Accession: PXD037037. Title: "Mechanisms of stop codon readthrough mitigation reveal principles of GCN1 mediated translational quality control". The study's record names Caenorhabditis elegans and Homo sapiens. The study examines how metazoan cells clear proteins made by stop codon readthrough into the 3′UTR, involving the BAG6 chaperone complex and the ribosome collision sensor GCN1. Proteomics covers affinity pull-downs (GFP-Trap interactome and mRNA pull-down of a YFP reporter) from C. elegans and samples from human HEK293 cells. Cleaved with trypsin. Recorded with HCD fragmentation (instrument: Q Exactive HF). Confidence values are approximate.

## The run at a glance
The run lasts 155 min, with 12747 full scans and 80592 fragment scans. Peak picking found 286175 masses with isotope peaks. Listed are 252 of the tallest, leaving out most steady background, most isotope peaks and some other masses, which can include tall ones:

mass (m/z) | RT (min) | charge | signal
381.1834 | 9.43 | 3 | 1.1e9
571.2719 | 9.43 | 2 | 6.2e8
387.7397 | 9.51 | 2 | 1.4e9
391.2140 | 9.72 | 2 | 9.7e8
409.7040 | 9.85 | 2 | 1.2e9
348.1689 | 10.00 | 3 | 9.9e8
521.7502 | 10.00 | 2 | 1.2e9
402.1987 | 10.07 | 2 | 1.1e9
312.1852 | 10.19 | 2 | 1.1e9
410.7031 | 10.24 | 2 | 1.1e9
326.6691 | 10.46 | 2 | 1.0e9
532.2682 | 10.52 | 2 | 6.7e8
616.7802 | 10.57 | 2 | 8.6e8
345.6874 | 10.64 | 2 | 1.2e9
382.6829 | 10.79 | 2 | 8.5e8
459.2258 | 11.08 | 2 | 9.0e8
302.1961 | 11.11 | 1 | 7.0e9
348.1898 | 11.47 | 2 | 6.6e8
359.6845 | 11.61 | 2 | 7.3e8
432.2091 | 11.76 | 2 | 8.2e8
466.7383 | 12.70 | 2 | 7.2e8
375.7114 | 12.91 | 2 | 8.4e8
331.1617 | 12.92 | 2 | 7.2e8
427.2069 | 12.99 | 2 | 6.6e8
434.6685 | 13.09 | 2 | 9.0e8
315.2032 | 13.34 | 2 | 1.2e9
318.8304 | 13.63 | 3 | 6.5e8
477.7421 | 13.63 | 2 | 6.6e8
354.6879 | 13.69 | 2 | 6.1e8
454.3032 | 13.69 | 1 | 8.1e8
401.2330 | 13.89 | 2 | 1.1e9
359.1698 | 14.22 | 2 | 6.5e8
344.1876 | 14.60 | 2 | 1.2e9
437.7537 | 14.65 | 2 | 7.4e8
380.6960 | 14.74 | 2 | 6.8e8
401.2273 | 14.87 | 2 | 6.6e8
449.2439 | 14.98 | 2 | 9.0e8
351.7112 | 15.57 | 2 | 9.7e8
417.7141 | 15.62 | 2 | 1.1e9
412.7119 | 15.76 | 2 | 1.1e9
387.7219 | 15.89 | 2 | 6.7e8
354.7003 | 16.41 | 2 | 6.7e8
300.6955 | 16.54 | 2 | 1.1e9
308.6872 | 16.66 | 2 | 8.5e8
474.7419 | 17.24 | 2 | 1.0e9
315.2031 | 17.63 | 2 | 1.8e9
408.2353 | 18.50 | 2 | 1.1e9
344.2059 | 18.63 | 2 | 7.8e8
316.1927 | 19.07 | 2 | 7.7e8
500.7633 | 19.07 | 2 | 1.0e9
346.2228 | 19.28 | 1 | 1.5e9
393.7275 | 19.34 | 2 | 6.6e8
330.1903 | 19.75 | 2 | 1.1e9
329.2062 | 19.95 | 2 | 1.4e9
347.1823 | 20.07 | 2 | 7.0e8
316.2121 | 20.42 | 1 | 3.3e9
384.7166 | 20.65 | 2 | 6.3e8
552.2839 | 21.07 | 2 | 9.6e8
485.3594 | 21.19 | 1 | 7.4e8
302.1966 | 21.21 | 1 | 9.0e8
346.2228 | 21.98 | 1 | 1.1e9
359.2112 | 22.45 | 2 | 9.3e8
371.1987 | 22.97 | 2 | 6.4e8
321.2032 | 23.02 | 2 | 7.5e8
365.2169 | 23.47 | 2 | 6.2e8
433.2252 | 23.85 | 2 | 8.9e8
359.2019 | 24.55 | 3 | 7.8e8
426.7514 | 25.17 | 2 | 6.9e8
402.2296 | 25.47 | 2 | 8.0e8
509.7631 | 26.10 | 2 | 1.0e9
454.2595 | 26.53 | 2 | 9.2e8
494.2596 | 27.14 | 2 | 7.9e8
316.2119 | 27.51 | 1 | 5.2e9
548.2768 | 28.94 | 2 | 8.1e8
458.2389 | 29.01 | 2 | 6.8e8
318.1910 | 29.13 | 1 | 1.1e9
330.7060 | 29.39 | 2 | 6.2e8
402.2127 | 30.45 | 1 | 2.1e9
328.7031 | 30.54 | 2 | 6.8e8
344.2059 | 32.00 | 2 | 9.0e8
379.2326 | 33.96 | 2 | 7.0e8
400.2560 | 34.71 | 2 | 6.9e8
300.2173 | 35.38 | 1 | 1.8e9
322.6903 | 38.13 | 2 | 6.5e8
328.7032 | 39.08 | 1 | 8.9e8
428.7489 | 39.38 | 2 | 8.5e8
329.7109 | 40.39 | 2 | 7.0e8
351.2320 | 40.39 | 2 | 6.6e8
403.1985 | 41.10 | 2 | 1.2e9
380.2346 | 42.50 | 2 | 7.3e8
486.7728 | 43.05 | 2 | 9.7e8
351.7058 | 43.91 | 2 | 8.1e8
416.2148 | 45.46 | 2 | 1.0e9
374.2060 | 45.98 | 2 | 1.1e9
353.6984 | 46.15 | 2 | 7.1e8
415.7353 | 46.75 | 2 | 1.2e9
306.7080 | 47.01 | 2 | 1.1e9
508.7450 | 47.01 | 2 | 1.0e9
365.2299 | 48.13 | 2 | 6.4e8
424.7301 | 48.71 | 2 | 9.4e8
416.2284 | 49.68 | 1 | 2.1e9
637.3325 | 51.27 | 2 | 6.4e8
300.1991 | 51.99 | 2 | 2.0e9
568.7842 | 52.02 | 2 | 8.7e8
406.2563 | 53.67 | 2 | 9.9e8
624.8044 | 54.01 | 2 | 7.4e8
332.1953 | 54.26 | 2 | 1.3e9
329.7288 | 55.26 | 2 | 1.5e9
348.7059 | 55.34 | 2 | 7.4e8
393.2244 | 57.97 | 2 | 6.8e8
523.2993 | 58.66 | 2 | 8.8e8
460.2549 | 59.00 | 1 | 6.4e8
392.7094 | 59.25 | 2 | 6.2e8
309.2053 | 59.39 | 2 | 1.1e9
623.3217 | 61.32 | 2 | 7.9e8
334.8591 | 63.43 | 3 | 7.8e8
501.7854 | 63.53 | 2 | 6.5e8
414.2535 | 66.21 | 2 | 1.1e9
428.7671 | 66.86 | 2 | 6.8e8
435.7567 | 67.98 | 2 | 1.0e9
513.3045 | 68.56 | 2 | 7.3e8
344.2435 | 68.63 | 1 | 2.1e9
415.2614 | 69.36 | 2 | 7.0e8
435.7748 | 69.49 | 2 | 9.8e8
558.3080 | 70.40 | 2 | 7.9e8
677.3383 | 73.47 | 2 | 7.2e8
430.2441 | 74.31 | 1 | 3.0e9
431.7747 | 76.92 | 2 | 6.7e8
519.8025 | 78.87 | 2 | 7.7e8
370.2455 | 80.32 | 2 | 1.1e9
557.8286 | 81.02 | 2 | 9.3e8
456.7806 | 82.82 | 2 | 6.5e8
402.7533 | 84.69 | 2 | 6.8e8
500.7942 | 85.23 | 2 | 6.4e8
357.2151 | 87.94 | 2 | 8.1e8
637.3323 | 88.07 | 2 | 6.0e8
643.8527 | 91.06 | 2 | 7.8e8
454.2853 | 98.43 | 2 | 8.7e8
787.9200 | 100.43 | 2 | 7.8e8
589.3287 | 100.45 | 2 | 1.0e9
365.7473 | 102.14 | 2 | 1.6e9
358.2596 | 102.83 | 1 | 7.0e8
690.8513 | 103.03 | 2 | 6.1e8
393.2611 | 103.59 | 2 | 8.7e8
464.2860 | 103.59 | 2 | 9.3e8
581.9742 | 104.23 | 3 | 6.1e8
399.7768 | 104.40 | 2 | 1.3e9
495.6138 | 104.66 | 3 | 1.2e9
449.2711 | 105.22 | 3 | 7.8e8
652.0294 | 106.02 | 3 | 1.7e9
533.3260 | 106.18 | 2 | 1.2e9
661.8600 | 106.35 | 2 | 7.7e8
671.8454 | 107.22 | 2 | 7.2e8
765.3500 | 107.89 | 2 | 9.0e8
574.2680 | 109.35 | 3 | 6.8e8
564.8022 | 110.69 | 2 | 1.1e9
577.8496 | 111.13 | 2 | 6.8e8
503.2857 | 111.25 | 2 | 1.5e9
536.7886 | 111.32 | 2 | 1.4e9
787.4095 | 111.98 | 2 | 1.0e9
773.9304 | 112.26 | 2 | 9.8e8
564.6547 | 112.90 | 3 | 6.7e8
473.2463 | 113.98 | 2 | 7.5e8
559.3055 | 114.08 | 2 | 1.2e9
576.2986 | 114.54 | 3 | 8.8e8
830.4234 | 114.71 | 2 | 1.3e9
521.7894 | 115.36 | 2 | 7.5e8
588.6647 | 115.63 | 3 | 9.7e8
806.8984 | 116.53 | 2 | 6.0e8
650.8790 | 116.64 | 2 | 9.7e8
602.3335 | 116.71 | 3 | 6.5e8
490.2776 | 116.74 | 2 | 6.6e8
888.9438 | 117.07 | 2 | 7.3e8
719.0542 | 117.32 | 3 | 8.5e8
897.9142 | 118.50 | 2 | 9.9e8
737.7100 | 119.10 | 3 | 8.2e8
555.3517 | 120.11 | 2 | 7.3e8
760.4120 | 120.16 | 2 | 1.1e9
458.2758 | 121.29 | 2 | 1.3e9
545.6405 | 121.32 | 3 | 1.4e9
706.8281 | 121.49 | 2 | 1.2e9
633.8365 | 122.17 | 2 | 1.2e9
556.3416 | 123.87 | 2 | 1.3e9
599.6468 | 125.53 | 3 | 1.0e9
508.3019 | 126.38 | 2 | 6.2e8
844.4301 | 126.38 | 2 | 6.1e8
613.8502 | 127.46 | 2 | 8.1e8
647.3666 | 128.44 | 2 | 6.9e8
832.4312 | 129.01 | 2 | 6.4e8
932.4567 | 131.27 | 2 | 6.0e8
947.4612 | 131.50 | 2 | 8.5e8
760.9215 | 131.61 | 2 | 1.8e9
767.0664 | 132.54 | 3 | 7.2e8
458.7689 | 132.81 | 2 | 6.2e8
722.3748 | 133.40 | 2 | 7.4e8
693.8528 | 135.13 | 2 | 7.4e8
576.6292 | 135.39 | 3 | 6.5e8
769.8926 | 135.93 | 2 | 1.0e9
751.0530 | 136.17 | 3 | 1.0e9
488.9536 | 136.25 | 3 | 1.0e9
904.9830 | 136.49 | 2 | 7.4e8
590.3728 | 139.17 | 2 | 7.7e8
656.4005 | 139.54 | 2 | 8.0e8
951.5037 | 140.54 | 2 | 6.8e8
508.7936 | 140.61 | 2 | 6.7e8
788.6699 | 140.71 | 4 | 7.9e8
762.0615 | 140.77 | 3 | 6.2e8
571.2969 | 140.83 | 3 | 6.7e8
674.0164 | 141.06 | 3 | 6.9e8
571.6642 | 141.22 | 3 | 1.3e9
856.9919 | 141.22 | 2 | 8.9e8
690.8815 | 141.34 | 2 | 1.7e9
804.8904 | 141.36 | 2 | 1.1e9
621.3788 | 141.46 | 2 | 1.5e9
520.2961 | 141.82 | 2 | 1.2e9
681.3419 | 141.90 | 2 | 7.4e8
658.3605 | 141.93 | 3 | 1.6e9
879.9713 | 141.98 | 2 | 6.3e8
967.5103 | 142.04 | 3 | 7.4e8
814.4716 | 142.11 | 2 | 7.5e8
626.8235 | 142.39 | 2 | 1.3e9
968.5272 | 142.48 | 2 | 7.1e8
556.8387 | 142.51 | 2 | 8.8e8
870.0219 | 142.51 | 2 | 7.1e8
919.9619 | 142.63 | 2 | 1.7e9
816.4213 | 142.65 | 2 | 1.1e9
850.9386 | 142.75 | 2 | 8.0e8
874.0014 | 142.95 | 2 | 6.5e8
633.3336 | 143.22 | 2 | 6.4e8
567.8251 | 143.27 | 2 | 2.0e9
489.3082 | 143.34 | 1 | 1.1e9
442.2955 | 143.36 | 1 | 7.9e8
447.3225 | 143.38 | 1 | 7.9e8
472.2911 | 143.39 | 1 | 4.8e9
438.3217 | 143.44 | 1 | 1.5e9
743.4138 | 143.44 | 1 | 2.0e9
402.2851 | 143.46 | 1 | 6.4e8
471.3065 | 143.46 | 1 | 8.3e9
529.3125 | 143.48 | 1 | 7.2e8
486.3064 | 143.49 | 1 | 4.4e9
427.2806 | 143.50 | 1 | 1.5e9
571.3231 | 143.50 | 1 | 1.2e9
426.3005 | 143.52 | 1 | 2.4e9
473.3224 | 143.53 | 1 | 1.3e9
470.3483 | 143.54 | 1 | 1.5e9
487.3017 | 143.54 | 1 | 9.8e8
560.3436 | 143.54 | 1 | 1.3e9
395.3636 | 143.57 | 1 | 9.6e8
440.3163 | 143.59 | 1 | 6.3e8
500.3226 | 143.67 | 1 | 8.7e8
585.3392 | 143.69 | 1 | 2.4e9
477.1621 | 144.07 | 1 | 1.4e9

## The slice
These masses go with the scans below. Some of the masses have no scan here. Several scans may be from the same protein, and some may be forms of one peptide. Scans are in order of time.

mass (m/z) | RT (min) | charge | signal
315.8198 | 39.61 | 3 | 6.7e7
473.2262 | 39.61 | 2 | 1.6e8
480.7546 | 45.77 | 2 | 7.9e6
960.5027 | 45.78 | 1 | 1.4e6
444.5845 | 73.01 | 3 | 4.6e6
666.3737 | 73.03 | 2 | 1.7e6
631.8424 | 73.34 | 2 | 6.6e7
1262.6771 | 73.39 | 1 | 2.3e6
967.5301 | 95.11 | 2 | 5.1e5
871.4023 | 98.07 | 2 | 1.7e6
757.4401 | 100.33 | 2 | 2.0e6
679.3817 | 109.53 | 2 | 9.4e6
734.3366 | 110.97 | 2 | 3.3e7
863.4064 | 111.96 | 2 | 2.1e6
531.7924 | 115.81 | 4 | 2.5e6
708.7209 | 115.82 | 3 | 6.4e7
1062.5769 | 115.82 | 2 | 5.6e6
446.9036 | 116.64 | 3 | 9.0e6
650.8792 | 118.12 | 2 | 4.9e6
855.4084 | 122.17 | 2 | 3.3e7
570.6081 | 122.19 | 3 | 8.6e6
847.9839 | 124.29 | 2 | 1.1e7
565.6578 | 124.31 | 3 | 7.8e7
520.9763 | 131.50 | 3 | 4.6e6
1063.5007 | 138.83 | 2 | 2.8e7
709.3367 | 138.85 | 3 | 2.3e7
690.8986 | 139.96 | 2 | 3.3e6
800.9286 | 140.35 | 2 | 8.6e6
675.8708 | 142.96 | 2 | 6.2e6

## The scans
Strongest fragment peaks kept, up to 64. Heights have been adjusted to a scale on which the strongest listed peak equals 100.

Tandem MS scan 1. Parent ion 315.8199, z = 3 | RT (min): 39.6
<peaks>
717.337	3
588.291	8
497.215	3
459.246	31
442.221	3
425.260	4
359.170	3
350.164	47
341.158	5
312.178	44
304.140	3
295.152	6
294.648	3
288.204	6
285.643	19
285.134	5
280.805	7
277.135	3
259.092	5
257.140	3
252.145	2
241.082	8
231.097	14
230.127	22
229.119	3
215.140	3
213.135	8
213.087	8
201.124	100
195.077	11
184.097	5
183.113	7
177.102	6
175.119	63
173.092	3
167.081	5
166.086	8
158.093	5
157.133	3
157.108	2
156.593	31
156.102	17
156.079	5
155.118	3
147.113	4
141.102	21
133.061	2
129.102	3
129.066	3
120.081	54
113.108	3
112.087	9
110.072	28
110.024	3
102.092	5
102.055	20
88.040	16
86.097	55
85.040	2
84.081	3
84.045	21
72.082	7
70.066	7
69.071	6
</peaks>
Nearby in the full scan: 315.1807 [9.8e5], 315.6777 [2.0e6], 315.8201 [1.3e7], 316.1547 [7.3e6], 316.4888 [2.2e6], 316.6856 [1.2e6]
Assigned peaks: 175.119 [y1 +R], 312.178 [y2 +H], 156.593 [y2^2], 459.246 [y3 +F], 230.127 [y3^2], 588.291 [y4 +E], 294.648 [y4^2], 717.337 [y5 +E], 359.170 [y5^2], 229.119 [b2 +DI], 157.108 [y1-H2O], 158.093 [y1-NH3], 295.152 [y2-NH3], 442.221 [y3-NH3], 285.643 [y4-H2O^2], 350.164 [y5-H2O^2], 88.040 [a1], 201.124 [a2], 231.097 [int. EE-CO], 241.082 [int. EE-H2O], 257.140 [int. FH-CO], 259.092 [int. EE], 285.134 [int. FH], 84.045 [immonium E-H2O], 86.097 [immonium L/I], 102.055 [immonium E], 110.072 [immonium H], 112.087 [immonium R-NH3], 120.081 [immonium F]
Putative peptide: DIEEFHR
Reliability: 0.99
Alternatives: none
Source protein: Vitellogenin-2 (vit-2, P05690) (or a close relative)

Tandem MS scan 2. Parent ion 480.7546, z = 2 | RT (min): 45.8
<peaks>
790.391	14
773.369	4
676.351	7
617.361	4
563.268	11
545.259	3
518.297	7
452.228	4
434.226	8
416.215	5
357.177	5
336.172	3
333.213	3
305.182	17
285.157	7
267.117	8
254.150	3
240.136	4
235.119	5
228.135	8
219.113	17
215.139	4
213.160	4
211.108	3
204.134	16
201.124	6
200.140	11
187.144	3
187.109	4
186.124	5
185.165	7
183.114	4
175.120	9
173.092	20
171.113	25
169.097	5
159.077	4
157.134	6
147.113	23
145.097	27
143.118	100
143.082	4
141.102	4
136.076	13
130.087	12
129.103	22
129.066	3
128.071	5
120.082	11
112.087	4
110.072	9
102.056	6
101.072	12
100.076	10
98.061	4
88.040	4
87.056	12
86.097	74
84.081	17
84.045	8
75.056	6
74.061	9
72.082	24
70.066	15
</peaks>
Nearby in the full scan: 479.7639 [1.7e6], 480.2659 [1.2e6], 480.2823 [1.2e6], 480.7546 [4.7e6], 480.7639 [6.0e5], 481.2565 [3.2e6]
Assigned peaks: 147.113 [y1 +K], 204.134 [y2 +G], 305.182 [y3 +T], 434.226 [y4 +E], 563.268 [y5 +E], 676.351 [y6 +L], 790.391 [y7 +N], 171.113 [b2 +GI], 285.157 [b3 +N], 129.103 [y1-H2O], 130.087 [y1-NH3], 186.124 [y2-H2O], 187.109 [y2-NH3], 416.215 [y4-H2O], 545.259 [y5-H2O], 773.369 [y7-NH3], 143.118 [a2], 159.077 [int. TG], 200.140 [int. IN-CO], 228.135 [int. IN], 357.177 [int. NLE], 74.061 [immonium T], 84.045 [immonium E-H2O], 84.081 [immonium K-NH3], 86.097 [immonium L/I], 87.056 [immonium N], 102.056 [immonium E]
Putative peptide: GINLEETGK
Reliability: 0.99
Alternatives: none
Source protein: ATP synthase subunit alpha, mitochondrial (atp-1, Q9XXK1)

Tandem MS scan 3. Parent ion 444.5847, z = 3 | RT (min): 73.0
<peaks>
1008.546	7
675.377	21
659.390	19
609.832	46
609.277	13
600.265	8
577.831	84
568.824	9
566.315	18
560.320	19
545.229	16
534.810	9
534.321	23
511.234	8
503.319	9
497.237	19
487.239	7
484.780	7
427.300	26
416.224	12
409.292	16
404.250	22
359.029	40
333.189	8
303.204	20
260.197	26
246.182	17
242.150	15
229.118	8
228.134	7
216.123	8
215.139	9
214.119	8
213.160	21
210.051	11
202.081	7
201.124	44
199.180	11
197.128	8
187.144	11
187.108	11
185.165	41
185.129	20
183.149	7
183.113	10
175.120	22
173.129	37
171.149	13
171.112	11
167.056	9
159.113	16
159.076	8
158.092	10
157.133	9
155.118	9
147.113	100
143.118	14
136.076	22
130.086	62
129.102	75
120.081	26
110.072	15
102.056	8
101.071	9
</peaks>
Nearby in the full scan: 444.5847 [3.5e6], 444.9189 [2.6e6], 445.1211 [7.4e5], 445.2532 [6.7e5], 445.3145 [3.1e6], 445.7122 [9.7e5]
Assigned peaks: 147.113 [y1 +K], 246.182 [y2 +V], 303.204 [y3 +G], 404.250 [y4 +T], 503.319 [y5 +V], 566.315 [y10^2], 609.832 [y11^2 +S], 201.124 [b2 +LS], 129.102 [y1-H2O], 130.086 [y1-NH3], 577.831 [y11-CH4SO^2], 183.113 [b2-H2O], 333.189 [b6-NH3^2], 173.129 [a2], 102.056 [immonium E]
Putative peptide: LSVREPM[+15.9949]VTGVK
Reliability: 0.99
Alternatives: none
Source protein: ATP synthase subunit alpha, mitochondrial (atp-1, Q9XXK1)

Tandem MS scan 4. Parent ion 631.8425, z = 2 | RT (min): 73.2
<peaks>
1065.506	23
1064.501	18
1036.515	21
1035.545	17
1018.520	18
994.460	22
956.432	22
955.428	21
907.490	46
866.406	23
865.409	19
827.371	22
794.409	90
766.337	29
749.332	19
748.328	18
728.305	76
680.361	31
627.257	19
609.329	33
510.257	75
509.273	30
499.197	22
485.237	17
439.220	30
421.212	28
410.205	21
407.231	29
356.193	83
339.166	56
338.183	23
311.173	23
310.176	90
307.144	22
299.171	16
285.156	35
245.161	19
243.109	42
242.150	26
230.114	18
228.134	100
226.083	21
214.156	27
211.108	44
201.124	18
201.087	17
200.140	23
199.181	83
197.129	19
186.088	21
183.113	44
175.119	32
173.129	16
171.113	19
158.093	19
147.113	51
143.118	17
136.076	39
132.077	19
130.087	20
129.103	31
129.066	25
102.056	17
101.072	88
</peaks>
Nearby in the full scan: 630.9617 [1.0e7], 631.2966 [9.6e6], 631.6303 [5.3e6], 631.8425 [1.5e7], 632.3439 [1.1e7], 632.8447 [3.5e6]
Assigned peaks: 147.113 [y1 +K], 310.176 [y2 +Y], 439.220 [y3 +E], 510.257 [y4 +A], 609.329 [y5 +V], 680.361 [y6 +A], 794.409 [y7 +N], 907.490 [y8 +I], 1035.545 [y9 +Q], 228.134 [b2 +LN], 356.193 [b3 +Q], 129.103 [y1-H2O], 130.087 [y1-NH3], 421.212 [y3-H2O], 1018.520 [y9-NH3], 509.273 [y9-H2O^2], 211.108 [b2-NH3], 338.183 [b3-H2O], 339.166 [b3-NH3], 200.140 [a2], 143.118 [int. AV-CO], 158.093 [int. NA-CO], 171.113 [int. AV], 186.088 [int. NA], 201.087 [int. AE], 214.156 [int. QI-CO], 242.150 [int. QI], 243.109 [int. NQ], 285.156 [int. NAV], 299.171 [int. INA], 101.072 [immonium Q], 102.056 [immonium E], 136.076 [immonium Y]
Putative peptide: LNQINAVAEYK
Reliability: 0.99
Alternatives: none
Source protein: Vitellogenin-2 (vit-2, P05690) (or a close relative)

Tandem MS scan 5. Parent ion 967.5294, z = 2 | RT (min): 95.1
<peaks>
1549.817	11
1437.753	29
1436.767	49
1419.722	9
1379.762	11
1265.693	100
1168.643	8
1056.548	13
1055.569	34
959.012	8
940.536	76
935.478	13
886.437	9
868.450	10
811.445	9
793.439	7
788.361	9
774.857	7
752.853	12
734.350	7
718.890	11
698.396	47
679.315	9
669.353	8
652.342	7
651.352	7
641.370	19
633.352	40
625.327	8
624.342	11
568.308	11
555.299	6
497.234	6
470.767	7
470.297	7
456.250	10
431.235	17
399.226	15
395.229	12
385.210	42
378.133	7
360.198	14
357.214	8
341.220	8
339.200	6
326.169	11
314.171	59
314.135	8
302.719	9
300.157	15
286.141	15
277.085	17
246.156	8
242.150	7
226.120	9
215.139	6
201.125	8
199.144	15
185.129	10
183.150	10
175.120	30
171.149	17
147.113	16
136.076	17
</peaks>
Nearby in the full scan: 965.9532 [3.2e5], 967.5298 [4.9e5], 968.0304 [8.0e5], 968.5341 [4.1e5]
Assigned peaks: 175.120 [y1 +R], 246.156 [y2 +A], 360.198 [y3 +N], 431.235 [y4 +A], 641.370 [y6 +PI], 698.396 [y7 +G], 940.536 [y9 +GK[+57.0215]], 470.767 [y9^2], 1055.569 [y10 +D], 1168.643 [y11 +I], 1265.693 [y12 +P], 633.352 [y12^2], 1379.762 [y13 +N], 1436.767 [y14 +G], 718.890 [y14^2], 1549.817 [y15 +L], 868.450 [y17^2 +DA], 199.144 [b2 +VV], 314.171 [b3 +D], 385.210 [b4 +A], 669.353 [b7 +LGN], 624.342 [y6-NH3], 1419.722 [y14-NH3], 651.352 [b7-H2O], 652.342 [b7-NH3], 171.149 [a2], 357.214 [a4], 959.012 [prec-NH3^2], 185.129 [int. AL], 242.150 [int. ALG], 286.141 [int. VDA], 300.157 [int. DAL], 326.169 [int. PID], 339.200 [int. GPIA], 399.226 [int. VDAL], 568.308 [int. PIDGK[+57.0215]], 625.327 [int. PIDGK[+57.0215]G]
Putative peptide: VVDALGNPIDGK[+57.0215]GPIANAR
Reliability: 0.75
Alternatives: none
Source protein: ATP synthase subunit alpha, mitochondrial (atp-1, Q9XXK1), if the peptide is right

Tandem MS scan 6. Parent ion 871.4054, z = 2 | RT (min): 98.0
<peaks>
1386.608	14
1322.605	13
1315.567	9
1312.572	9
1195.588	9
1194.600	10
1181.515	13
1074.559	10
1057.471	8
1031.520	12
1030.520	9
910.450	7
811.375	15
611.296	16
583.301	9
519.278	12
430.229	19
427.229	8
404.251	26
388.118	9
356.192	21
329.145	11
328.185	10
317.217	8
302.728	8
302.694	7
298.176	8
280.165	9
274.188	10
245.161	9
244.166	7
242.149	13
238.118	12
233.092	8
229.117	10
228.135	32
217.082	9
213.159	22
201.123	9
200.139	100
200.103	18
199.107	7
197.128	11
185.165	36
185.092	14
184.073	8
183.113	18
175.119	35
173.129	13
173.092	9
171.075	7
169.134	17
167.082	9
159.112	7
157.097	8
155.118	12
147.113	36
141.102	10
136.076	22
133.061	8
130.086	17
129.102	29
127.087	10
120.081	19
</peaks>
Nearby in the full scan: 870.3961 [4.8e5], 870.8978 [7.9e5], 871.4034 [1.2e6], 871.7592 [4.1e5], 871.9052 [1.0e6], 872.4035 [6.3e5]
Assigned peaks: 147.113 [y1 +K], 317.217 [y3 +GI], 404.251 [y4 +S], 519.278 [y5 +D], 1057.471 [y9], 1315.567 [y11 +EE], 1386.608 [y12 +A], 228.135 [b2 +NI], 356.192 [b3 +Q], 427.229 [b4 +A], 129.102 [y1-H2O], 130.086 [y1-NH3], 200.139 [a2], 329.145 [int. QAE], 120.081 [immonium F]
Putative peptide: NIQAEEM[+31.9898]VEFDSGIK
Reliability: 0.85
Alternatives: none
Source protein: ATP synthase subunit alpha, mitochondrial (atp-1, Q9XXK1)

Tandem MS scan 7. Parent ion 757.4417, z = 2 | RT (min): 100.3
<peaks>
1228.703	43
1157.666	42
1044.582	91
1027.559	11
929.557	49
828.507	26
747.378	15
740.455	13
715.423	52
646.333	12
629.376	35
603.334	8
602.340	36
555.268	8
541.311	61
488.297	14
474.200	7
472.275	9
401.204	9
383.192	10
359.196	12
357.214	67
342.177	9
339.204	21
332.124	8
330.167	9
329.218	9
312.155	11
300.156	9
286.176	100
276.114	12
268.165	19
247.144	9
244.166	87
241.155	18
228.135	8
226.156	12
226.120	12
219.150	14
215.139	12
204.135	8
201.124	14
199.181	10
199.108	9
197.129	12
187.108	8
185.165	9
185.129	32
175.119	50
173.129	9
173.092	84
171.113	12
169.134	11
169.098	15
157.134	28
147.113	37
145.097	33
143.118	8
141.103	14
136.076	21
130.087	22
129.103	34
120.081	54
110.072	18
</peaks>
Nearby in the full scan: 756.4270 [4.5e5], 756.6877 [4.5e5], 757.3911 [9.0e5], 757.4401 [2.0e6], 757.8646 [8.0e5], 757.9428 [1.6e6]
Assigned peaks: 175.119 [y1 +R], 488.297 [y3 +QK[+57.0215]], 602.340 [y4 +N], 715.423 [y5 +I], 828.507 [y6 +I], 929.557 [y7 +T], 1044.582 [y8 +D], 1157.666 [y9 +I], 1228.703 [y10 +A], 173.092 [b2 +TA], 286.176 [b3 +I], 357.214 [b4 +A], 1027.559 [y8-NH3], 268.165 [b3-H2O], 339.204 [b4-H2O], 145.097 [a2], 329.218 [a4], 157.134 [int. AI-CO], 185.129 [int. AI], 197.129 [int. TI-H2O], 215.139 [int. TI], 228.135 [int. IN], 300.156 [int. AID], 312.155 [int. IDT-H2O], 330.167 [int. IDT], 401.204 [int. AIDT], 541.311 [int. INQK[+57.0215]]
Putative peptide: TAIAIDTIINQK[+57.0215]R
Reliability: 0.75
Alternatives: none
Source protein: ATP synthase subunit alpha, mitochondrial (atp-1, Q9XXK1), if the peptide is right

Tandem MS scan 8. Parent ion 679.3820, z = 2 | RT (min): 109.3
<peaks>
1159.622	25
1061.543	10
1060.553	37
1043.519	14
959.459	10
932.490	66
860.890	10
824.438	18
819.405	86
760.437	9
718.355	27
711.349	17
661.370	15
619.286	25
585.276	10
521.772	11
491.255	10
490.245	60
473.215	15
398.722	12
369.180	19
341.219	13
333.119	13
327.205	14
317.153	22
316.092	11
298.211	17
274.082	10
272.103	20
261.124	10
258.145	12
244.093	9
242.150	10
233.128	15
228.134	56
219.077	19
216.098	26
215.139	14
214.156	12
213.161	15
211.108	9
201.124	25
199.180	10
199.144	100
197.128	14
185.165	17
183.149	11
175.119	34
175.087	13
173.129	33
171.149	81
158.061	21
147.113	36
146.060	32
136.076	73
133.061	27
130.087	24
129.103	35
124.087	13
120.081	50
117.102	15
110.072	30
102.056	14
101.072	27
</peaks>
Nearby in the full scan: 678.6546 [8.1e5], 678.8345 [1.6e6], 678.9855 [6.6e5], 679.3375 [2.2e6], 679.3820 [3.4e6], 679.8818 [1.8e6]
Assigned peaks: 175.119 [y1 +R], 490.245 [y4 +PMS], 619.286 [y5 +E], 718.355 [y6 +V], 819.405 [y7 +T], 932.490 [y8 +L], 1060.553 [y9 +Q], 1159.622 [y10 +V], 199.144 [b2 +VV], 298.211 [b3 +V], 473.215 [y4-NH3], 1043.519 [y9-NH3], 521.772 [y9-H2O^2], 171.149 [a2], 327.205 [int. VVQ], 341.219 [int. VQL], 101.072 [immonium Q], 102.056 [immonium E]
Putative peptide: VVVQLTVEPMSR
Reliability: 0.99
Alternatives: none
Source protein: Vitellogenin-2 (vit-2, P05690) (or a close relative)

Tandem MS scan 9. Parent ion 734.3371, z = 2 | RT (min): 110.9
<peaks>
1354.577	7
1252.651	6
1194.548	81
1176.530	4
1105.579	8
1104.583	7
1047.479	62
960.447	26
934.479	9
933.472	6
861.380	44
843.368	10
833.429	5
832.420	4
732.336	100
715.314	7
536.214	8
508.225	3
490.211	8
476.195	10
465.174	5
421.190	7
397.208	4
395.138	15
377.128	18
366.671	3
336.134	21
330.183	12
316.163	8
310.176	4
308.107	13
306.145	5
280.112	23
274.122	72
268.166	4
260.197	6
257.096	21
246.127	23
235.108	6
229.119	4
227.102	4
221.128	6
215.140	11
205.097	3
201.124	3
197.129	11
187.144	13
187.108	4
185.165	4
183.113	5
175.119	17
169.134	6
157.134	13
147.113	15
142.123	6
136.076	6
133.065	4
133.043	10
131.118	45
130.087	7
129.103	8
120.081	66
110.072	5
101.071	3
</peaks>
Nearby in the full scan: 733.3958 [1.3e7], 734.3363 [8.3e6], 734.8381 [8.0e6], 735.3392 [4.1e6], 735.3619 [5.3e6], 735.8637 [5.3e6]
Assigned peaks: none made
Putative peptide: no reliable match

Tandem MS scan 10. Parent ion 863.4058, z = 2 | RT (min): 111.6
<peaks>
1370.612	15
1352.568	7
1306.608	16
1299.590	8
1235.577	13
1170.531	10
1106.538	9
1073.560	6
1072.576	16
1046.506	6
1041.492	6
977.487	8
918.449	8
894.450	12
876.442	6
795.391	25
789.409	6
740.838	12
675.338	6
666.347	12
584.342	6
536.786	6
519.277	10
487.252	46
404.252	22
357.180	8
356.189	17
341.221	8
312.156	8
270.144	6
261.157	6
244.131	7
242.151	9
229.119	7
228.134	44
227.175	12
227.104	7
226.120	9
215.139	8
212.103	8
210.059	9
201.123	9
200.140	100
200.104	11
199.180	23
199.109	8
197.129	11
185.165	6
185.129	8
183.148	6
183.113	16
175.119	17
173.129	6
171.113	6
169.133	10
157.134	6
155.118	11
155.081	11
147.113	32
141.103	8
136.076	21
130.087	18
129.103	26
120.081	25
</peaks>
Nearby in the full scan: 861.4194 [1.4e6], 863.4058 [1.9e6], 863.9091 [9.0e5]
Against scan 6, this peptide measures about 16.00 Da lighter. Recurring here: scan 6's b2, b3, y1, y4 and y5. Shifted by that mass: that scan's y9 to 1041.492, y11 to 1299.590, y12 to 1370.612.
Assigned peaks: 147.113 [y1 +K], 404.252 [y4 +SGI], 519.277 [y5 +D], 666.347 [y6 +F], 795.391 [y7 +E], 894.450 [y8 +V], 1041.492 [y9 +M[+15.9949]], 1170.531 [y10 +E], 1299.590 [y11 +E], 1370.612 [y12 +A], 228.134 [b2 +NI], 356.189 [b3 +Q], 129.103 [y1-H2O], 130.087 [y1-NH3], 876.442 [y8-H2O], 977.487 [y9-CH4SO], 1106.538 [y10-CH4SO], 1235.577 [y11-CH4SO], 1306.608 [y12-CH4SO], 740.838 [y13-H2O^2], 200.140 [a2], 171.113 [int. GI], 200.104 [int. QA], 201.123 [int. VE-CO], 229.119 [int. VE], 242.151 [int. IQ], 120.081 [immonium F]
Putative peptide: NIQAEEM[+15.9949]VEFDSGIK
Reliability: 0.99
Alternatives: none
Source protein: ATP synthase subunit alpha, mitochondrial (atp-1, Q9XXK1)

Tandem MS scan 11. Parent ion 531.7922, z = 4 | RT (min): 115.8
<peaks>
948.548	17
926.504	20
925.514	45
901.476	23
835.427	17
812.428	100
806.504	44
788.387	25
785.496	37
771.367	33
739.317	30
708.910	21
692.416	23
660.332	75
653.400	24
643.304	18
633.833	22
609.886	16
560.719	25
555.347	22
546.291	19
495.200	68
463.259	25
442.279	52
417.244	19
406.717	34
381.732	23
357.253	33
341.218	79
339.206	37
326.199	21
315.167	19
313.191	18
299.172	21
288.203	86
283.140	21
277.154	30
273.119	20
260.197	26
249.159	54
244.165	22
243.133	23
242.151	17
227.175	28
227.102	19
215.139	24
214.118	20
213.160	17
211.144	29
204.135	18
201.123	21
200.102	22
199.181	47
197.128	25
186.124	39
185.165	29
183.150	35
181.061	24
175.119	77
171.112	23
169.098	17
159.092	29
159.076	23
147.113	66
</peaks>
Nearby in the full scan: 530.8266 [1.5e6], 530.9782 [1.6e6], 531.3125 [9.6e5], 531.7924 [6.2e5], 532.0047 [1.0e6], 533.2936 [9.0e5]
Assigned peaks: 175.119 [y1 +R], 288.203 [y2 +I], 417.244 [y3 +E], 546.291 [y4 +E], 660.332 [y5 +N], 788.387 [y6 +Q], 901.476 [y7 +L], 213.160 [b2 +VI], 812.428 [b7], 406.717 [b7^2], 925.514 [b8 +I], 463.259 [b8^2], 643.304 [y5-NH3], 771.367 [y6-NH3], 185.165 [a2], 299.172 [int. VAQ]
Putative peptide: VIRGEQEIVAQLQNEEIR
Reliability: 0.99
Alternatives: none
Source protein: Vitellogenin-2 (vit-2, P05690) (or a close relative)

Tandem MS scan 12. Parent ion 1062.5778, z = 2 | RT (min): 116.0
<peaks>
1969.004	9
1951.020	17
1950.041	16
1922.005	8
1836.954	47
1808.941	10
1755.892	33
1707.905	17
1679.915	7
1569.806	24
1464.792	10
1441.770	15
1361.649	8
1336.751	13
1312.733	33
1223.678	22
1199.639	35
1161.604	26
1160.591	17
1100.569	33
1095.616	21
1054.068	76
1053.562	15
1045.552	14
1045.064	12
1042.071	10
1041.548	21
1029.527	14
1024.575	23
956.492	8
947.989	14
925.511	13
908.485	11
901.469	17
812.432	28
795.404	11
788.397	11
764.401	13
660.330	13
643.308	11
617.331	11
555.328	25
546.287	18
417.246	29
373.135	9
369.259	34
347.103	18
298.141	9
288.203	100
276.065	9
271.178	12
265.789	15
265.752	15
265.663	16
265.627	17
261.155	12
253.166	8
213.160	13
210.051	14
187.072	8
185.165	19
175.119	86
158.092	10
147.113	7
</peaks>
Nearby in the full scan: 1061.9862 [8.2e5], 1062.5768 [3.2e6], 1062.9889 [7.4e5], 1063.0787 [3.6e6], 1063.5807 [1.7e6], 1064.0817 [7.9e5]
Same neutral mass as scan 11, at another charge and at about the same time. The peaks in common include that scan's b8, y1, y2, y3, y4, y5, y6 and y7.
Assigned peaks: 175.119 [y1 +R], 288.203 [y2 +I], 417.246 [y3 +E], 546.287 [y4 +E], 660.330 [y5 +N], 788.397 [y6 +Q], 901.469 [y7 +L], 1029.527 [y8 +Q], 1100.569 [y9 +A], 1199.639 [y10 +V], 1312.733 [y11 +I], 1441.770 [y12 +E], 1569.806 [y13 +Q], 1755.892 [y15 +GE], 956.492 [y16^2 +R], 213.160 [b2 +VI], 369.259 [b3 +R], 555.328 [b5 +GE], 812.432 [b7 +QE], 925.511 [b8 +I], 1024.575 [b9 +V], 1095.616 [b10 +A], 1223.678 [b11 +Q], 1336.751 [b12 +L], 1464.792 [b13 +Q], 1707.905 [b15 +NE], 1836.954 [b16 +E], 1950.041 [b17 +I], 158.092 [y1-NH3], 271.178 [y2-NH3], 643.308 [y5-NH3], 947.989 [y16-NH3^2], 795.404 [b7-NH3], 908.485 [b8-NH3], 185.165 [a2], 1679.915 [a15], 1808.941 [a16], 1053.562 [prec-H2O^2], 1054.068 [prec-NH3^2], 187.072 [int. GE], 373.135 [int. NEE]
Putative peptide: VIRGEQEIVAQLQNEEIR
Reliability: 0.99
Alternatives: none
Source protein: Vitellogenin-2 (vit-2, P05690) (or a close relative)

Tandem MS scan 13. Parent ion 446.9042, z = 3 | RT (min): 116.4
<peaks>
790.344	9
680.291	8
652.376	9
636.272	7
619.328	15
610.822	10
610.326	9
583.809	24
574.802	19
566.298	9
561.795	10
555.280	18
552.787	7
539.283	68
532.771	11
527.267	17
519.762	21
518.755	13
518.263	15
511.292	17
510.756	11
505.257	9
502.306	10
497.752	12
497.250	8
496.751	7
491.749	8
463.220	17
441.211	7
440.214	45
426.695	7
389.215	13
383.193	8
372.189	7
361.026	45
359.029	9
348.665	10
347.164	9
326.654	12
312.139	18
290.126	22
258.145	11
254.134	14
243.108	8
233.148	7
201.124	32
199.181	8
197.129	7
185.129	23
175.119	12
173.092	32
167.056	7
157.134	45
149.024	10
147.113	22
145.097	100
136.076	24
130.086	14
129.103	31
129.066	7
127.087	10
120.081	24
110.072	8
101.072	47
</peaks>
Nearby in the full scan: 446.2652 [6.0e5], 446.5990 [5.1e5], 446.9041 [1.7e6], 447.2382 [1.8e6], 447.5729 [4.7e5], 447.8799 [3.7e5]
Assigned peaks: 147.113 [y1 +K], 389.215 [y3 +NQ], 491.749 [y8^2], 527.267 [y9^2 +A], 583.809 [y10^2 +I], 619.328 [y11^2 +A], 173.092 [b2 +TA], 129.103 [y1-H2O], 130.086 [y1-NH3], 258.145 [y2-NH3], 372.189 [y3-NH3], 426.695 [y7-NH3^2], 518.263 [y9-H2O^2], 518.755 [y9-NH3^2], 574.802 [y10-H2O^2], 610.326 [y11-H2O^2], 145.097 [a2], 101.072 [immonium Q], 610.822 [y11-H2O^2 isotope]
Putative peptide: TAIAIDTIINQK + a calcium ion in place of two protons (+37.947 Da) (site open)
Reliability: 0.90
Alternatives: none
Source protein: ATP synthase subunit alpha, mitochondrial (atp-1, Q9XXK1)

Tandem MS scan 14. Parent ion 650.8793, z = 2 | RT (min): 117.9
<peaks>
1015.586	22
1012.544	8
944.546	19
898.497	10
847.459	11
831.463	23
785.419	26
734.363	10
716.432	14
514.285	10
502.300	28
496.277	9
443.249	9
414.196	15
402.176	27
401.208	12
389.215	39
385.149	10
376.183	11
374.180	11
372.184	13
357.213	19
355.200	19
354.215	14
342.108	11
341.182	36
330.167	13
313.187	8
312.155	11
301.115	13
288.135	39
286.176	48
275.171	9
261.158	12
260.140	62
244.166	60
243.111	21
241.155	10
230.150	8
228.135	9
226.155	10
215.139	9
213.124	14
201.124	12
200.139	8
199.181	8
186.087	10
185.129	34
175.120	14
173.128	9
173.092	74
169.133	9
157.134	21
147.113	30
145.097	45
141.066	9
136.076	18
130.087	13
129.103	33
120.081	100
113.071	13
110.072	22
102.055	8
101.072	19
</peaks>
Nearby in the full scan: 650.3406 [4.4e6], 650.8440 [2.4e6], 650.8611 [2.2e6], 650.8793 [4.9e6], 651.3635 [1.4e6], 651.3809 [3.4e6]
Compared with scan 13, the neutral mass is about 37.95 Da lighter. Shared peaks include scan 13's b2, y1 and y3.
Assigned peaks: 147.113 [y1 +K], 275.171 [y2 +Q], 389.215 [y3 +N], 502.300 [y4 +I], 716.432 [y6 +TI], 831.463 [y7 +D], 944.546 [y8 +I], 1015.586 [y9 +A], 173.092 [b2 +TA], 286.176 [b3 +I], 357.213 [b4 +A], 129.103 [y1-H2O], 130.087 [y1-NH3], 372.184 [y3-NH3], 145.097 [a2], 312.155 [int. IDT-H2O], 330.167 [int. IDT], 443.249 [int. IDTI], 101.072 [immonium Q]
Putative peptide: TAIAIDTIINQK
Reliability: 0.99
Alternatives: none
Source protein: ATP synthase subunit alpha, mitochondrial (atp-1, Q9XXK1)

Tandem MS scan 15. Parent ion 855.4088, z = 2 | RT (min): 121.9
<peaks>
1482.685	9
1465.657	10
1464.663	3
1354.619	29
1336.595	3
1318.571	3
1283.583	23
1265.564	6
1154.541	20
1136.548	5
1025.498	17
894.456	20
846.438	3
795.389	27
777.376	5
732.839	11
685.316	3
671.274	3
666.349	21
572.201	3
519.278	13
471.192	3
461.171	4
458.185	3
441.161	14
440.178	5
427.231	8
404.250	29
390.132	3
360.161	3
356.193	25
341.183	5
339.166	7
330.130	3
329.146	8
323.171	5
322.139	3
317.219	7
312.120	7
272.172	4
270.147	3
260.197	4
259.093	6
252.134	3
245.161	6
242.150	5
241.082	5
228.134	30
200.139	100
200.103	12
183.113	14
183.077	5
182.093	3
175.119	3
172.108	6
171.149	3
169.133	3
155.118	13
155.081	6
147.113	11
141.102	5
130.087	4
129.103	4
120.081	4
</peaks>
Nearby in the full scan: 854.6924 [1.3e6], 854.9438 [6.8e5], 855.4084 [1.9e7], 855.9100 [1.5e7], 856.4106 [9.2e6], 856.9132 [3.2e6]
Relative to scan 10, this peptide measures about 15.99 Da lighter. The peaks in common include that scan's b2, b3, y1, y4, y5, y6, y7 and y8. Shifted by that mass: scan 10's y9 to 1025.498, y10 to 1154.541, y11 to 1283.583, y12 to 1354.619.
Assigned peaks: 147.113 [y1 +K], 260.197 [y2 +I], 317.219 [y3 +G], 404.250 [y4 +S], 519.278 [y5 +D], 666.349 [y6 +F], 795.389 [y7 +E], 894.456 [y8 +V], 1025.498 [y9 +M], 1154.541 [y10 +E], 1283.583 [y11 +E], 1354.619 [y12 +A], 1482.685 [y13 +Q], 228.134 [b2 +NI], 356.193 [b3 +Q], 427.231 [b4 +A], 685.316 [b6 +EE], 129.103 [y1-H2O], 130.087 [y1-NH3], 777.376 [y7-H2O], 1265.564 [y11-H2O], 1464.663 [y13-H2O], 1465.657 [y13-NH3], 732.839 [y13-H2O^2], 339.166 [b3-NH3], 200.139 [a2], 172.108 [int. QA-CO], 200.103 [int. QA], 241.082 [int. EE-H2O], 242.150 [int. IQ], 259.093 [int. EE], 312.120 [int. AEE-H2O], 329.146 [int. QAE], 330.130 [int. AEE], 360.161 [int. EMV], 390.132 [int. EEM], 461.171 [int. AEEM], 120.081 [immonium F]
Putative peptide: NIQAEEMVEFDSGIK
Reliability: 0.99
Alternatives: none
Source protein: ATP synthase subunit alpha, mitochondrial (atp-1, Q9XXK1)

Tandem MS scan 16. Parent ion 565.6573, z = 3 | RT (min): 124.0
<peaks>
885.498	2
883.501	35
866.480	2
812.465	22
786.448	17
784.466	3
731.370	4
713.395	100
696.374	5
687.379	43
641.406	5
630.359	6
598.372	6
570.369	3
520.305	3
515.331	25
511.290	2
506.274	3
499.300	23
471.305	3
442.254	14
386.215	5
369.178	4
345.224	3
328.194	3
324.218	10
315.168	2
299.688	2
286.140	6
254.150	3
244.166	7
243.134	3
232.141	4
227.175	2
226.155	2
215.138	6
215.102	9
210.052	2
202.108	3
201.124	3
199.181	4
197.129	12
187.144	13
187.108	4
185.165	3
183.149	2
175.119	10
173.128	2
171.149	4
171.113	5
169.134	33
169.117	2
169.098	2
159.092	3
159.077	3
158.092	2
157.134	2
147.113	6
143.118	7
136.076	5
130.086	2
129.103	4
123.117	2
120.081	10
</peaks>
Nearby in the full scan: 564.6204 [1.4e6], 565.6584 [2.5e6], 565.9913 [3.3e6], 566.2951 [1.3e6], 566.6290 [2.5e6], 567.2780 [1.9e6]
Assigned peaks: 175.119 [y1 +R], 232.141 [y2 +G], 345.224 [y3 +L], 515.331 [y5 +GL], 630.359 [y6 +D], 687.379 [y7 +G], 786.448 [y8 +V], 883.501 [y9 +P], 442.254 [y9^2], 158.092 [b3^2 +RTG], 386.215 [b4 +A], 499.300 [b5 +I], 598.372 [b6 +V], 299.688 [b6^2], 713.395 [b7 +D], 812.465 [b8 +V], 866.480 [y9-NH3], 696.374 [b7-NH3], 471.305 [a5], 570.369 [a6], 784.466 [a8], 143.118 [int. GL-CO], 159.077 [int. TG], 169.134 [int. VP-CO], 171.113 [int. GL], 187.108 [int. VD-CO], 197.129 [int. VP], 199.181 [int. LL-CO], 215.102 [int. VD], 227.175 [int. LL], 254.150 [int. PVG], 286.140 [int. DGL], 369.178 [int. PVGD]
Putative peptide: RTGAIVDVPVGDGLLGR
Reliability: 0.99
Alternatives: none
Source protein: ATP synthase subunit alpha, mitochondrial (atp-1, Q9XXK1)

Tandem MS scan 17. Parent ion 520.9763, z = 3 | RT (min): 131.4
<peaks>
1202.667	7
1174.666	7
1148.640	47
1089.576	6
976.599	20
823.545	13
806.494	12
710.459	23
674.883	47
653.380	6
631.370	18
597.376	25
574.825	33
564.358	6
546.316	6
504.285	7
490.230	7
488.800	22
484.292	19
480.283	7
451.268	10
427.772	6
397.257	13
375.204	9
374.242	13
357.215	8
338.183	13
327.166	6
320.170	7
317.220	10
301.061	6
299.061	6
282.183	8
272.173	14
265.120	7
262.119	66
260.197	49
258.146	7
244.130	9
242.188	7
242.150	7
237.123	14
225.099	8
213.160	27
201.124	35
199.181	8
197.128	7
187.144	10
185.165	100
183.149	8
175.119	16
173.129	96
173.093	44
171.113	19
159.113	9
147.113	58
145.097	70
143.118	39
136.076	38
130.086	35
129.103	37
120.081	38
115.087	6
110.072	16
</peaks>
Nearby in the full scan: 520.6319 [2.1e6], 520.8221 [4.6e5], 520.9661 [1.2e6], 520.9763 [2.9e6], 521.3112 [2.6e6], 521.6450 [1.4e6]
Assigned peaks: 147.113 [y1 +K], 260.197 [y2 +L], 317.220 [y3 +G], 159.113 [y3^2], 480.283 [y4 +Y], 806.494 [y7 +ARV], 976.599 [y9 +GI], 488.800 [y9^2], 546.316 [y10^2 +D], 1148.640 [y11 +G], 574.825 [y11^2], 631.370 [y12^2 +I], 674.883 [y13^2 +S], 213.160 [b2 +VL], 129.103 [y1-H2O], 130.086 [y1-NH3], 242.188 [y2-H2O], 282.183 [b3-H2O], 185.165 [a2], 143.118 [int. IG-CO], 171.113 [int. IG], 173.129 [int. LS-CO], 201.124 [int. LS], 242.150 [int. GIA], 258.146 [int. SIG], 136.076 [immonium Y]
Putative peptide: VLSIGDGIARVYGLK
Reliability: 0.99
Alternatives: none
Source protein: ATP synthase subunit alpha, mitochondrial (atp-1, Q9XXK1)

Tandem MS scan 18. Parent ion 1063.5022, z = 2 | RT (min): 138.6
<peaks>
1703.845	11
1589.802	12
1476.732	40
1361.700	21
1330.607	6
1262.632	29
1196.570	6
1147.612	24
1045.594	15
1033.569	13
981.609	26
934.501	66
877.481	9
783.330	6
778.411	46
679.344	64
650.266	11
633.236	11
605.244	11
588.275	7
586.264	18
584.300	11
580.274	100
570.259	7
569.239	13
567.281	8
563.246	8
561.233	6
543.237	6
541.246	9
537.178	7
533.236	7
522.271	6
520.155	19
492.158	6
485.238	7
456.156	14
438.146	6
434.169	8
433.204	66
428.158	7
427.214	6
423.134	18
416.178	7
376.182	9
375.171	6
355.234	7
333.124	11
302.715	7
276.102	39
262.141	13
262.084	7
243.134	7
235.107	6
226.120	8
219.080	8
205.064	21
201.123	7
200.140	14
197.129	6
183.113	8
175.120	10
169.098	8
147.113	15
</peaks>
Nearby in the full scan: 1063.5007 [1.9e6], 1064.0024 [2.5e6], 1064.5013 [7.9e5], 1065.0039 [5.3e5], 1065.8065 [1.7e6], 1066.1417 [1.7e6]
Assigned peaks: 147.113 [y1 +K], 262.141 [y2 +D], 376.182 [y3 +N], 433.204 [y4 +G], 580.274 [y5 +F], 679.344 [y6 +V], 778.411 [y7 +V], 877.481 [y8 +V], 934.501 [y9 +G], 1033.569 [y10 +V], 1147.612 [y11 +N], 1262.632 [y12 +D], 1361.700 [y13 +V], 1476.732 [y14 +D], 1589.802 [y15 +L], 1703.845 [y16 +N], 205.064 [b2 +GM[+15.9949]], 276.102 [b3 +A], 423.134 [b4 +M[+15.9949]], 537.178 [b5 +N], 650.266 [b6 +L], 416.178 [y4-NH3], 563.246 [y5-NH3], 520.155 [b5-NH3], 586.264 [b6-CH4SO], 633.236 [b6-NH3], 219.080 [int. M[+15.9949]A], 262.084 [int. M[+15.9949]N], 333.124 [int. AM[+15.9949]N], 355.234 [int. VGVV], 375.171 [int. M[+15.9949]NL], 434.169 [int. FGND]
Putative peptide: GM[+15.9949]AM[+15.9949]NLDVDNVGVVVFGNDK
Reliability: 0.99
Alternatives: none
Source protein: ATP synthase subunit alpha, mitochondrial (atp-1, Q9XXK1)

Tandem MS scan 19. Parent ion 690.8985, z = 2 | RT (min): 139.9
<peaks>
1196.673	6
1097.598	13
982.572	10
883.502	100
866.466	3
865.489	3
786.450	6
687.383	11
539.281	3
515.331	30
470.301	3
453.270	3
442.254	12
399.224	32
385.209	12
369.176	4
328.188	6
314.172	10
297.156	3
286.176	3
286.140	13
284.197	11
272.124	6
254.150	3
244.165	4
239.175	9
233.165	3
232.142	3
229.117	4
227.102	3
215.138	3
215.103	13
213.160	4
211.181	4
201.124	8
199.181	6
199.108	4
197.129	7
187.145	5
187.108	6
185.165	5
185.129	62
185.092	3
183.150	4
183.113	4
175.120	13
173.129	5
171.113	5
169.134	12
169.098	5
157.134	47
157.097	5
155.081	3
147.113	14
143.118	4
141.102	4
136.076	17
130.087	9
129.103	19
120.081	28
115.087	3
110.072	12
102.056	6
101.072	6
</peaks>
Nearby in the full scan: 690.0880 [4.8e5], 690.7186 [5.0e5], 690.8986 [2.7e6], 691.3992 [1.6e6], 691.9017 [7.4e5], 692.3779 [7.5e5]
Against scan 16, this peptide measures about 314.17 Da lighter. The peaks in common include that scan's y1, y2, y5, y7, y8, y9 and y9^2. Moved by the same mass: that scan's b5 to 185.129 (b2 here), b6 to 284.197 (b3 here), b7 to 399.224 (b4 here).
Assigned peaks: 175.120 [y1 +R], 232.142 [y2 +G], 515.331 [y5 +GLL], 687.383 [y7 +GD], 786.450 [y8 +V], 883.502 [y9 +P], 442.254 [y9^2], 982.572 [y10 +V], 1097.598 [y11 +D], 1196.673 [y12 +V], 185.129 [b2 +AI], 284.197 [b3 +V], 399.224 [b4 +D], 866.466 [b9], 865.489 [y9-H2O], 157.134 [a2], 129.103 [int. VG-CO], 143.118 [int. GL-CO], 157.097 [int. VG], 169.134 [int. VP-CO], 171.113 [int. GL], 185.165 [int. IV-CO], 187.108 [int. VD-CO], 197.129 [int. VP], 213.160 [int. IV], 215.103 [int. VD], 254.150 [int. PVG], 272.124 [int. VGD], 286.140 [int. DGL], 314.172 [int. VDV], 328.188 [int. IVD], 369.176 [int. PVGD], 539.281 [int. PVGDGL]
Putative peptide: AIVDVPVGDGLLGR
Reliability: 0.99
Alternatives: none
Source protein: ATP synthase subunit alpha, mitochondrial (atp-1, Q9XXK1)

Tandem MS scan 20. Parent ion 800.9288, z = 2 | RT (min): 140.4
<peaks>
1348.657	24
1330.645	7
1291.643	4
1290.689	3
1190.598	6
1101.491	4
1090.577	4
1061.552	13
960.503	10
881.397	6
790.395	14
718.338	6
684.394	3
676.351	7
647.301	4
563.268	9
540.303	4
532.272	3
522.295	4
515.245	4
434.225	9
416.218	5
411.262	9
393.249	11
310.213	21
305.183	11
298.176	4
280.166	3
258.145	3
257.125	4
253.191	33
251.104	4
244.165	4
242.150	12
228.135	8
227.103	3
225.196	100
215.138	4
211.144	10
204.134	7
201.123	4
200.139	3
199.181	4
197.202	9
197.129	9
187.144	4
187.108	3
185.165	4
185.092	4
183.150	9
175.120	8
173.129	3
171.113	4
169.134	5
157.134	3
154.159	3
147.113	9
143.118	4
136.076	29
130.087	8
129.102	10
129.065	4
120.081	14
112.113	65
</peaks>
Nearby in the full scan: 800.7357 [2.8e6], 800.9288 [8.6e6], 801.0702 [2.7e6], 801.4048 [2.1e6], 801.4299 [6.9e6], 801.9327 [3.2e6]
Compared with scan 2, the neutral mass is about 640.35 Da heavier. Recurring here: scan 2's y1, y2, y3, y4, y5, y6 and y7.
Assigned peaks: 147.113 [y1 +K], 204.134 [y2 +G], 305.183 [y3 +T], 434.225 [y4 +E], 563.268 [y5 +E], 676.351 [y6 +L], 790.395 [y7 +N], 960.503 [y9 +GI], 1061.552 [y10 +T], 1190.598 [y11 +E], 1291.643 [y12 +T], 1348.657 [y13 +G], 253.191 [b2 +[+26.0157]-IL], 310.213 [b3 +G], 411.262 [b4 +T], 540.303 [b5 +E], 129.102 [y1-H2O], 130.087 [y1-NH3], 187.108 [y2-NH3], 416.218 [y4-H2O], 1330.645 [y13-H2O], 393.249 [b4-H2O], 522.295 [b5-H2O], 112.113 [a1], 225.196 [a2], 143.118 [int. LG-CO], 171.113 [int. LG], 200.139 [int. IN-CO], 228.135 [int. IN]
Putative peptide: [+26.0157]-ILGTETGINLEETGK
Reliability: 0.85
Alternatives: none
Source protein: ATP synthase subunit alpha, mitochondrial (atp-1, Q9XXK1)

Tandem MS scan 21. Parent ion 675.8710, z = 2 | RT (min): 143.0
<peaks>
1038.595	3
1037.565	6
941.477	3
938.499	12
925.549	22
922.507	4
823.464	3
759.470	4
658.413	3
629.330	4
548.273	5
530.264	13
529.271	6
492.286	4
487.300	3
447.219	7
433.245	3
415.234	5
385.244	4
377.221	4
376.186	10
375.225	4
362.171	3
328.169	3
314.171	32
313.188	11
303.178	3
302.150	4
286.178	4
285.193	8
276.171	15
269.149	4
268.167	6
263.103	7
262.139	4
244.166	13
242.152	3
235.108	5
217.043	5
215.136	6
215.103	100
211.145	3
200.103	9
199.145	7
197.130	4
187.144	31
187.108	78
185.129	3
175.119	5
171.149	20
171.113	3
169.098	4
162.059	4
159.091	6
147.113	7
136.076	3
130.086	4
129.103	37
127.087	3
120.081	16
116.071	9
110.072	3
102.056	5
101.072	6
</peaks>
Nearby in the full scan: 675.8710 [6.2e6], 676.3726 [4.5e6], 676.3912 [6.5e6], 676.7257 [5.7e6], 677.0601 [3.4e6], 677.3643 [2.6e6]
Assigned peaks: 116.071 [y1 +P], 244.166 [y2 +K], 492.286 [y4 +TF], 823.464 [y7 +FLA], 938.499 [y8 +N[+0.9840]], 1037.565 [y9 +V], 215.103 [b2 +DV], 314.171 [b3 +V], 187.108 [a2], 286.178 [a3], 171.149 [int. VV-CO], 185.129 [int. LA], 199.145 [int. VV], 235.108 [int. N[+0.9840]F-CO], 263.103 [int. N[+0.9840]F], 276.171 [int. FK], 362.171 [int. VN[+0.9840]F], 376.186 [int. N[+0.9840]FL], 377.221 [int. TFK], 433.245 [int. FLAT], 120.081 [immonium F]
Putative peptide: DVVVN[+0.9840]FLATFKP
Reliability: 0.98
Alternatives: none
Source protein: ATP synthase subunit alpha, mitochondrial (atp-1, Q9XXK1)

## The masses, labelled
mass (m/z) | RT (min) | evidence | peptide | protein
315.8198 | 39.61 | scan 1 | DIEEFHR | vit-2 (or a close relative)
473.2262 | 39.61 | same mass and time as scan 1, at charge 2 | DIEEFHR | vit-2 (or a close relative)
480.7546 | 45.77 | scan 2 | GINLEETGK | atp-1
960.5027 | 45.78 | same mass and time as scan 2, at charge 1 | GINLEETGK | atp-1
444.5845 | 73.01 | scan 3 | LSVREPM[+15.9949]VTGVK | atp-1
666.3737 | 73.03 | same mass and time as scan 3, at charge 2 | LSVREPM[+15.9949]VTGVK | atp-1
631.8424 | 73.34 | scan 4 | LNQINAVAEYK | vit-2 (or a close relative)
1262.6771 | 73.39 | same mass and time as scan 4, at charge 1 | LNQINAVAEYK | vit-2 (or a close relative)
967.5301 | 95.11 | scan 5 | VVDALGNPIDGK[+57.0215]GPIANAR (uncertain) | atp-1, if the peptide is right
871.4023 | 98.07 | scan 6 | NIQAEEM[+31.9898]VEFDSGIK | atp-1
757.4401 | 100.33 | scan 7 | TAIAIDTIINQK[+57.0215]R (uncertain) | atp-1, if the peptide is right
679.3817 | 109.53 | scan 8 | VVVQLTVEPMSR | vit-2 (or a close relative)
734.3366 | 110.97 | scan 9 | no label | -
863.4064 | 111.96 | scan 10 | NIQAEEM[+15.9949]VEFDSGIK | atp-1
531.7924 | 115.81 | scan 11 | VIRGEQEIVAQLQNEEIR | vit-2 (or a close relative)
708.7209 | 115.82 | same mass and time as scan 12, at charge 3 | VIRGEQEIVAQLQNEEIR | vit-2 (or a close relative)
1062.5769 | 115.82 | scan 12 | VIRGEQEIVAQLQNEEIR | vit-2 (or a close relative)
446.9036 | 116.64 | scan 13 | TAIAIDTIINQK, carrying a calcium ion in place of two protons (+37.947 Da) at an undetermined site | atp-1
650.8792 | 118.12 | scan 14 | TAIAIDTIINQK | atp-1
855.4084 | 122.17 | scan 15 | NIQAEEMVEFDSGIK | atp-1
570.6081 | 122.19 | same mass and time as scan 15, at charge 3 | NIQAEEMVEFDSGIK | atp-1
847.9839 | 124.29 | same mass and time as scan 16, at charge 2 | RTGAIVDVPVGDGLLGR | atp-1
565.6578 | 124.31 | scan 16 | RTGAIVDVPVGDGLLGR | atp-1
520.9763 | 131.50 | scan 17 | VLSIGDGIARVYGLK | atp-1
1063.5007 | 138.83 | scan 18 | GM[+15.9949]AM[+15.9949]NLDVDNVGVVVFGNDK | atp-1
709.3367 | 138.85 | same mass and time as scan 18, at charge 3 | GM[+15.9949]AM[+15.9949]NLDVDNVGVVVFGNDK | atp-1
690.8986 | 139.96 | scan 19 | AIVDVPVGDGLLGR | atp-1
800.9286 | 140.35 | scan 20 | [+26.0157]-ILGTETGINLEETGK | atp-1
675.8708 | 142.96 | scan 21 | DVVVN[+0.9840]FLATFKP | atp-1

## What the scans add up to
- Scans 1, 4, 8, 11 and 12: 4 peptides of Vitellogenin-2 (vit-2, P05690). These scans cover residues 1207-1217, 1253-1264, 1364-1381 and 1461-1467 of its 1613 residues. Each could also come from a close relative.
- Scans 2, 3, 6, 10, 13, 14, 15, 16, 17, 18, 19, 20 and 21: 10 peptides of ATP synthase subunit alpha, mitochondrial (atp-1, Q9XXK1). These scans cover residues 44-108, 118-134, 168-179, 204-215 and 527-538 of its 538 residues. Scans 5 and 7 may belong here too.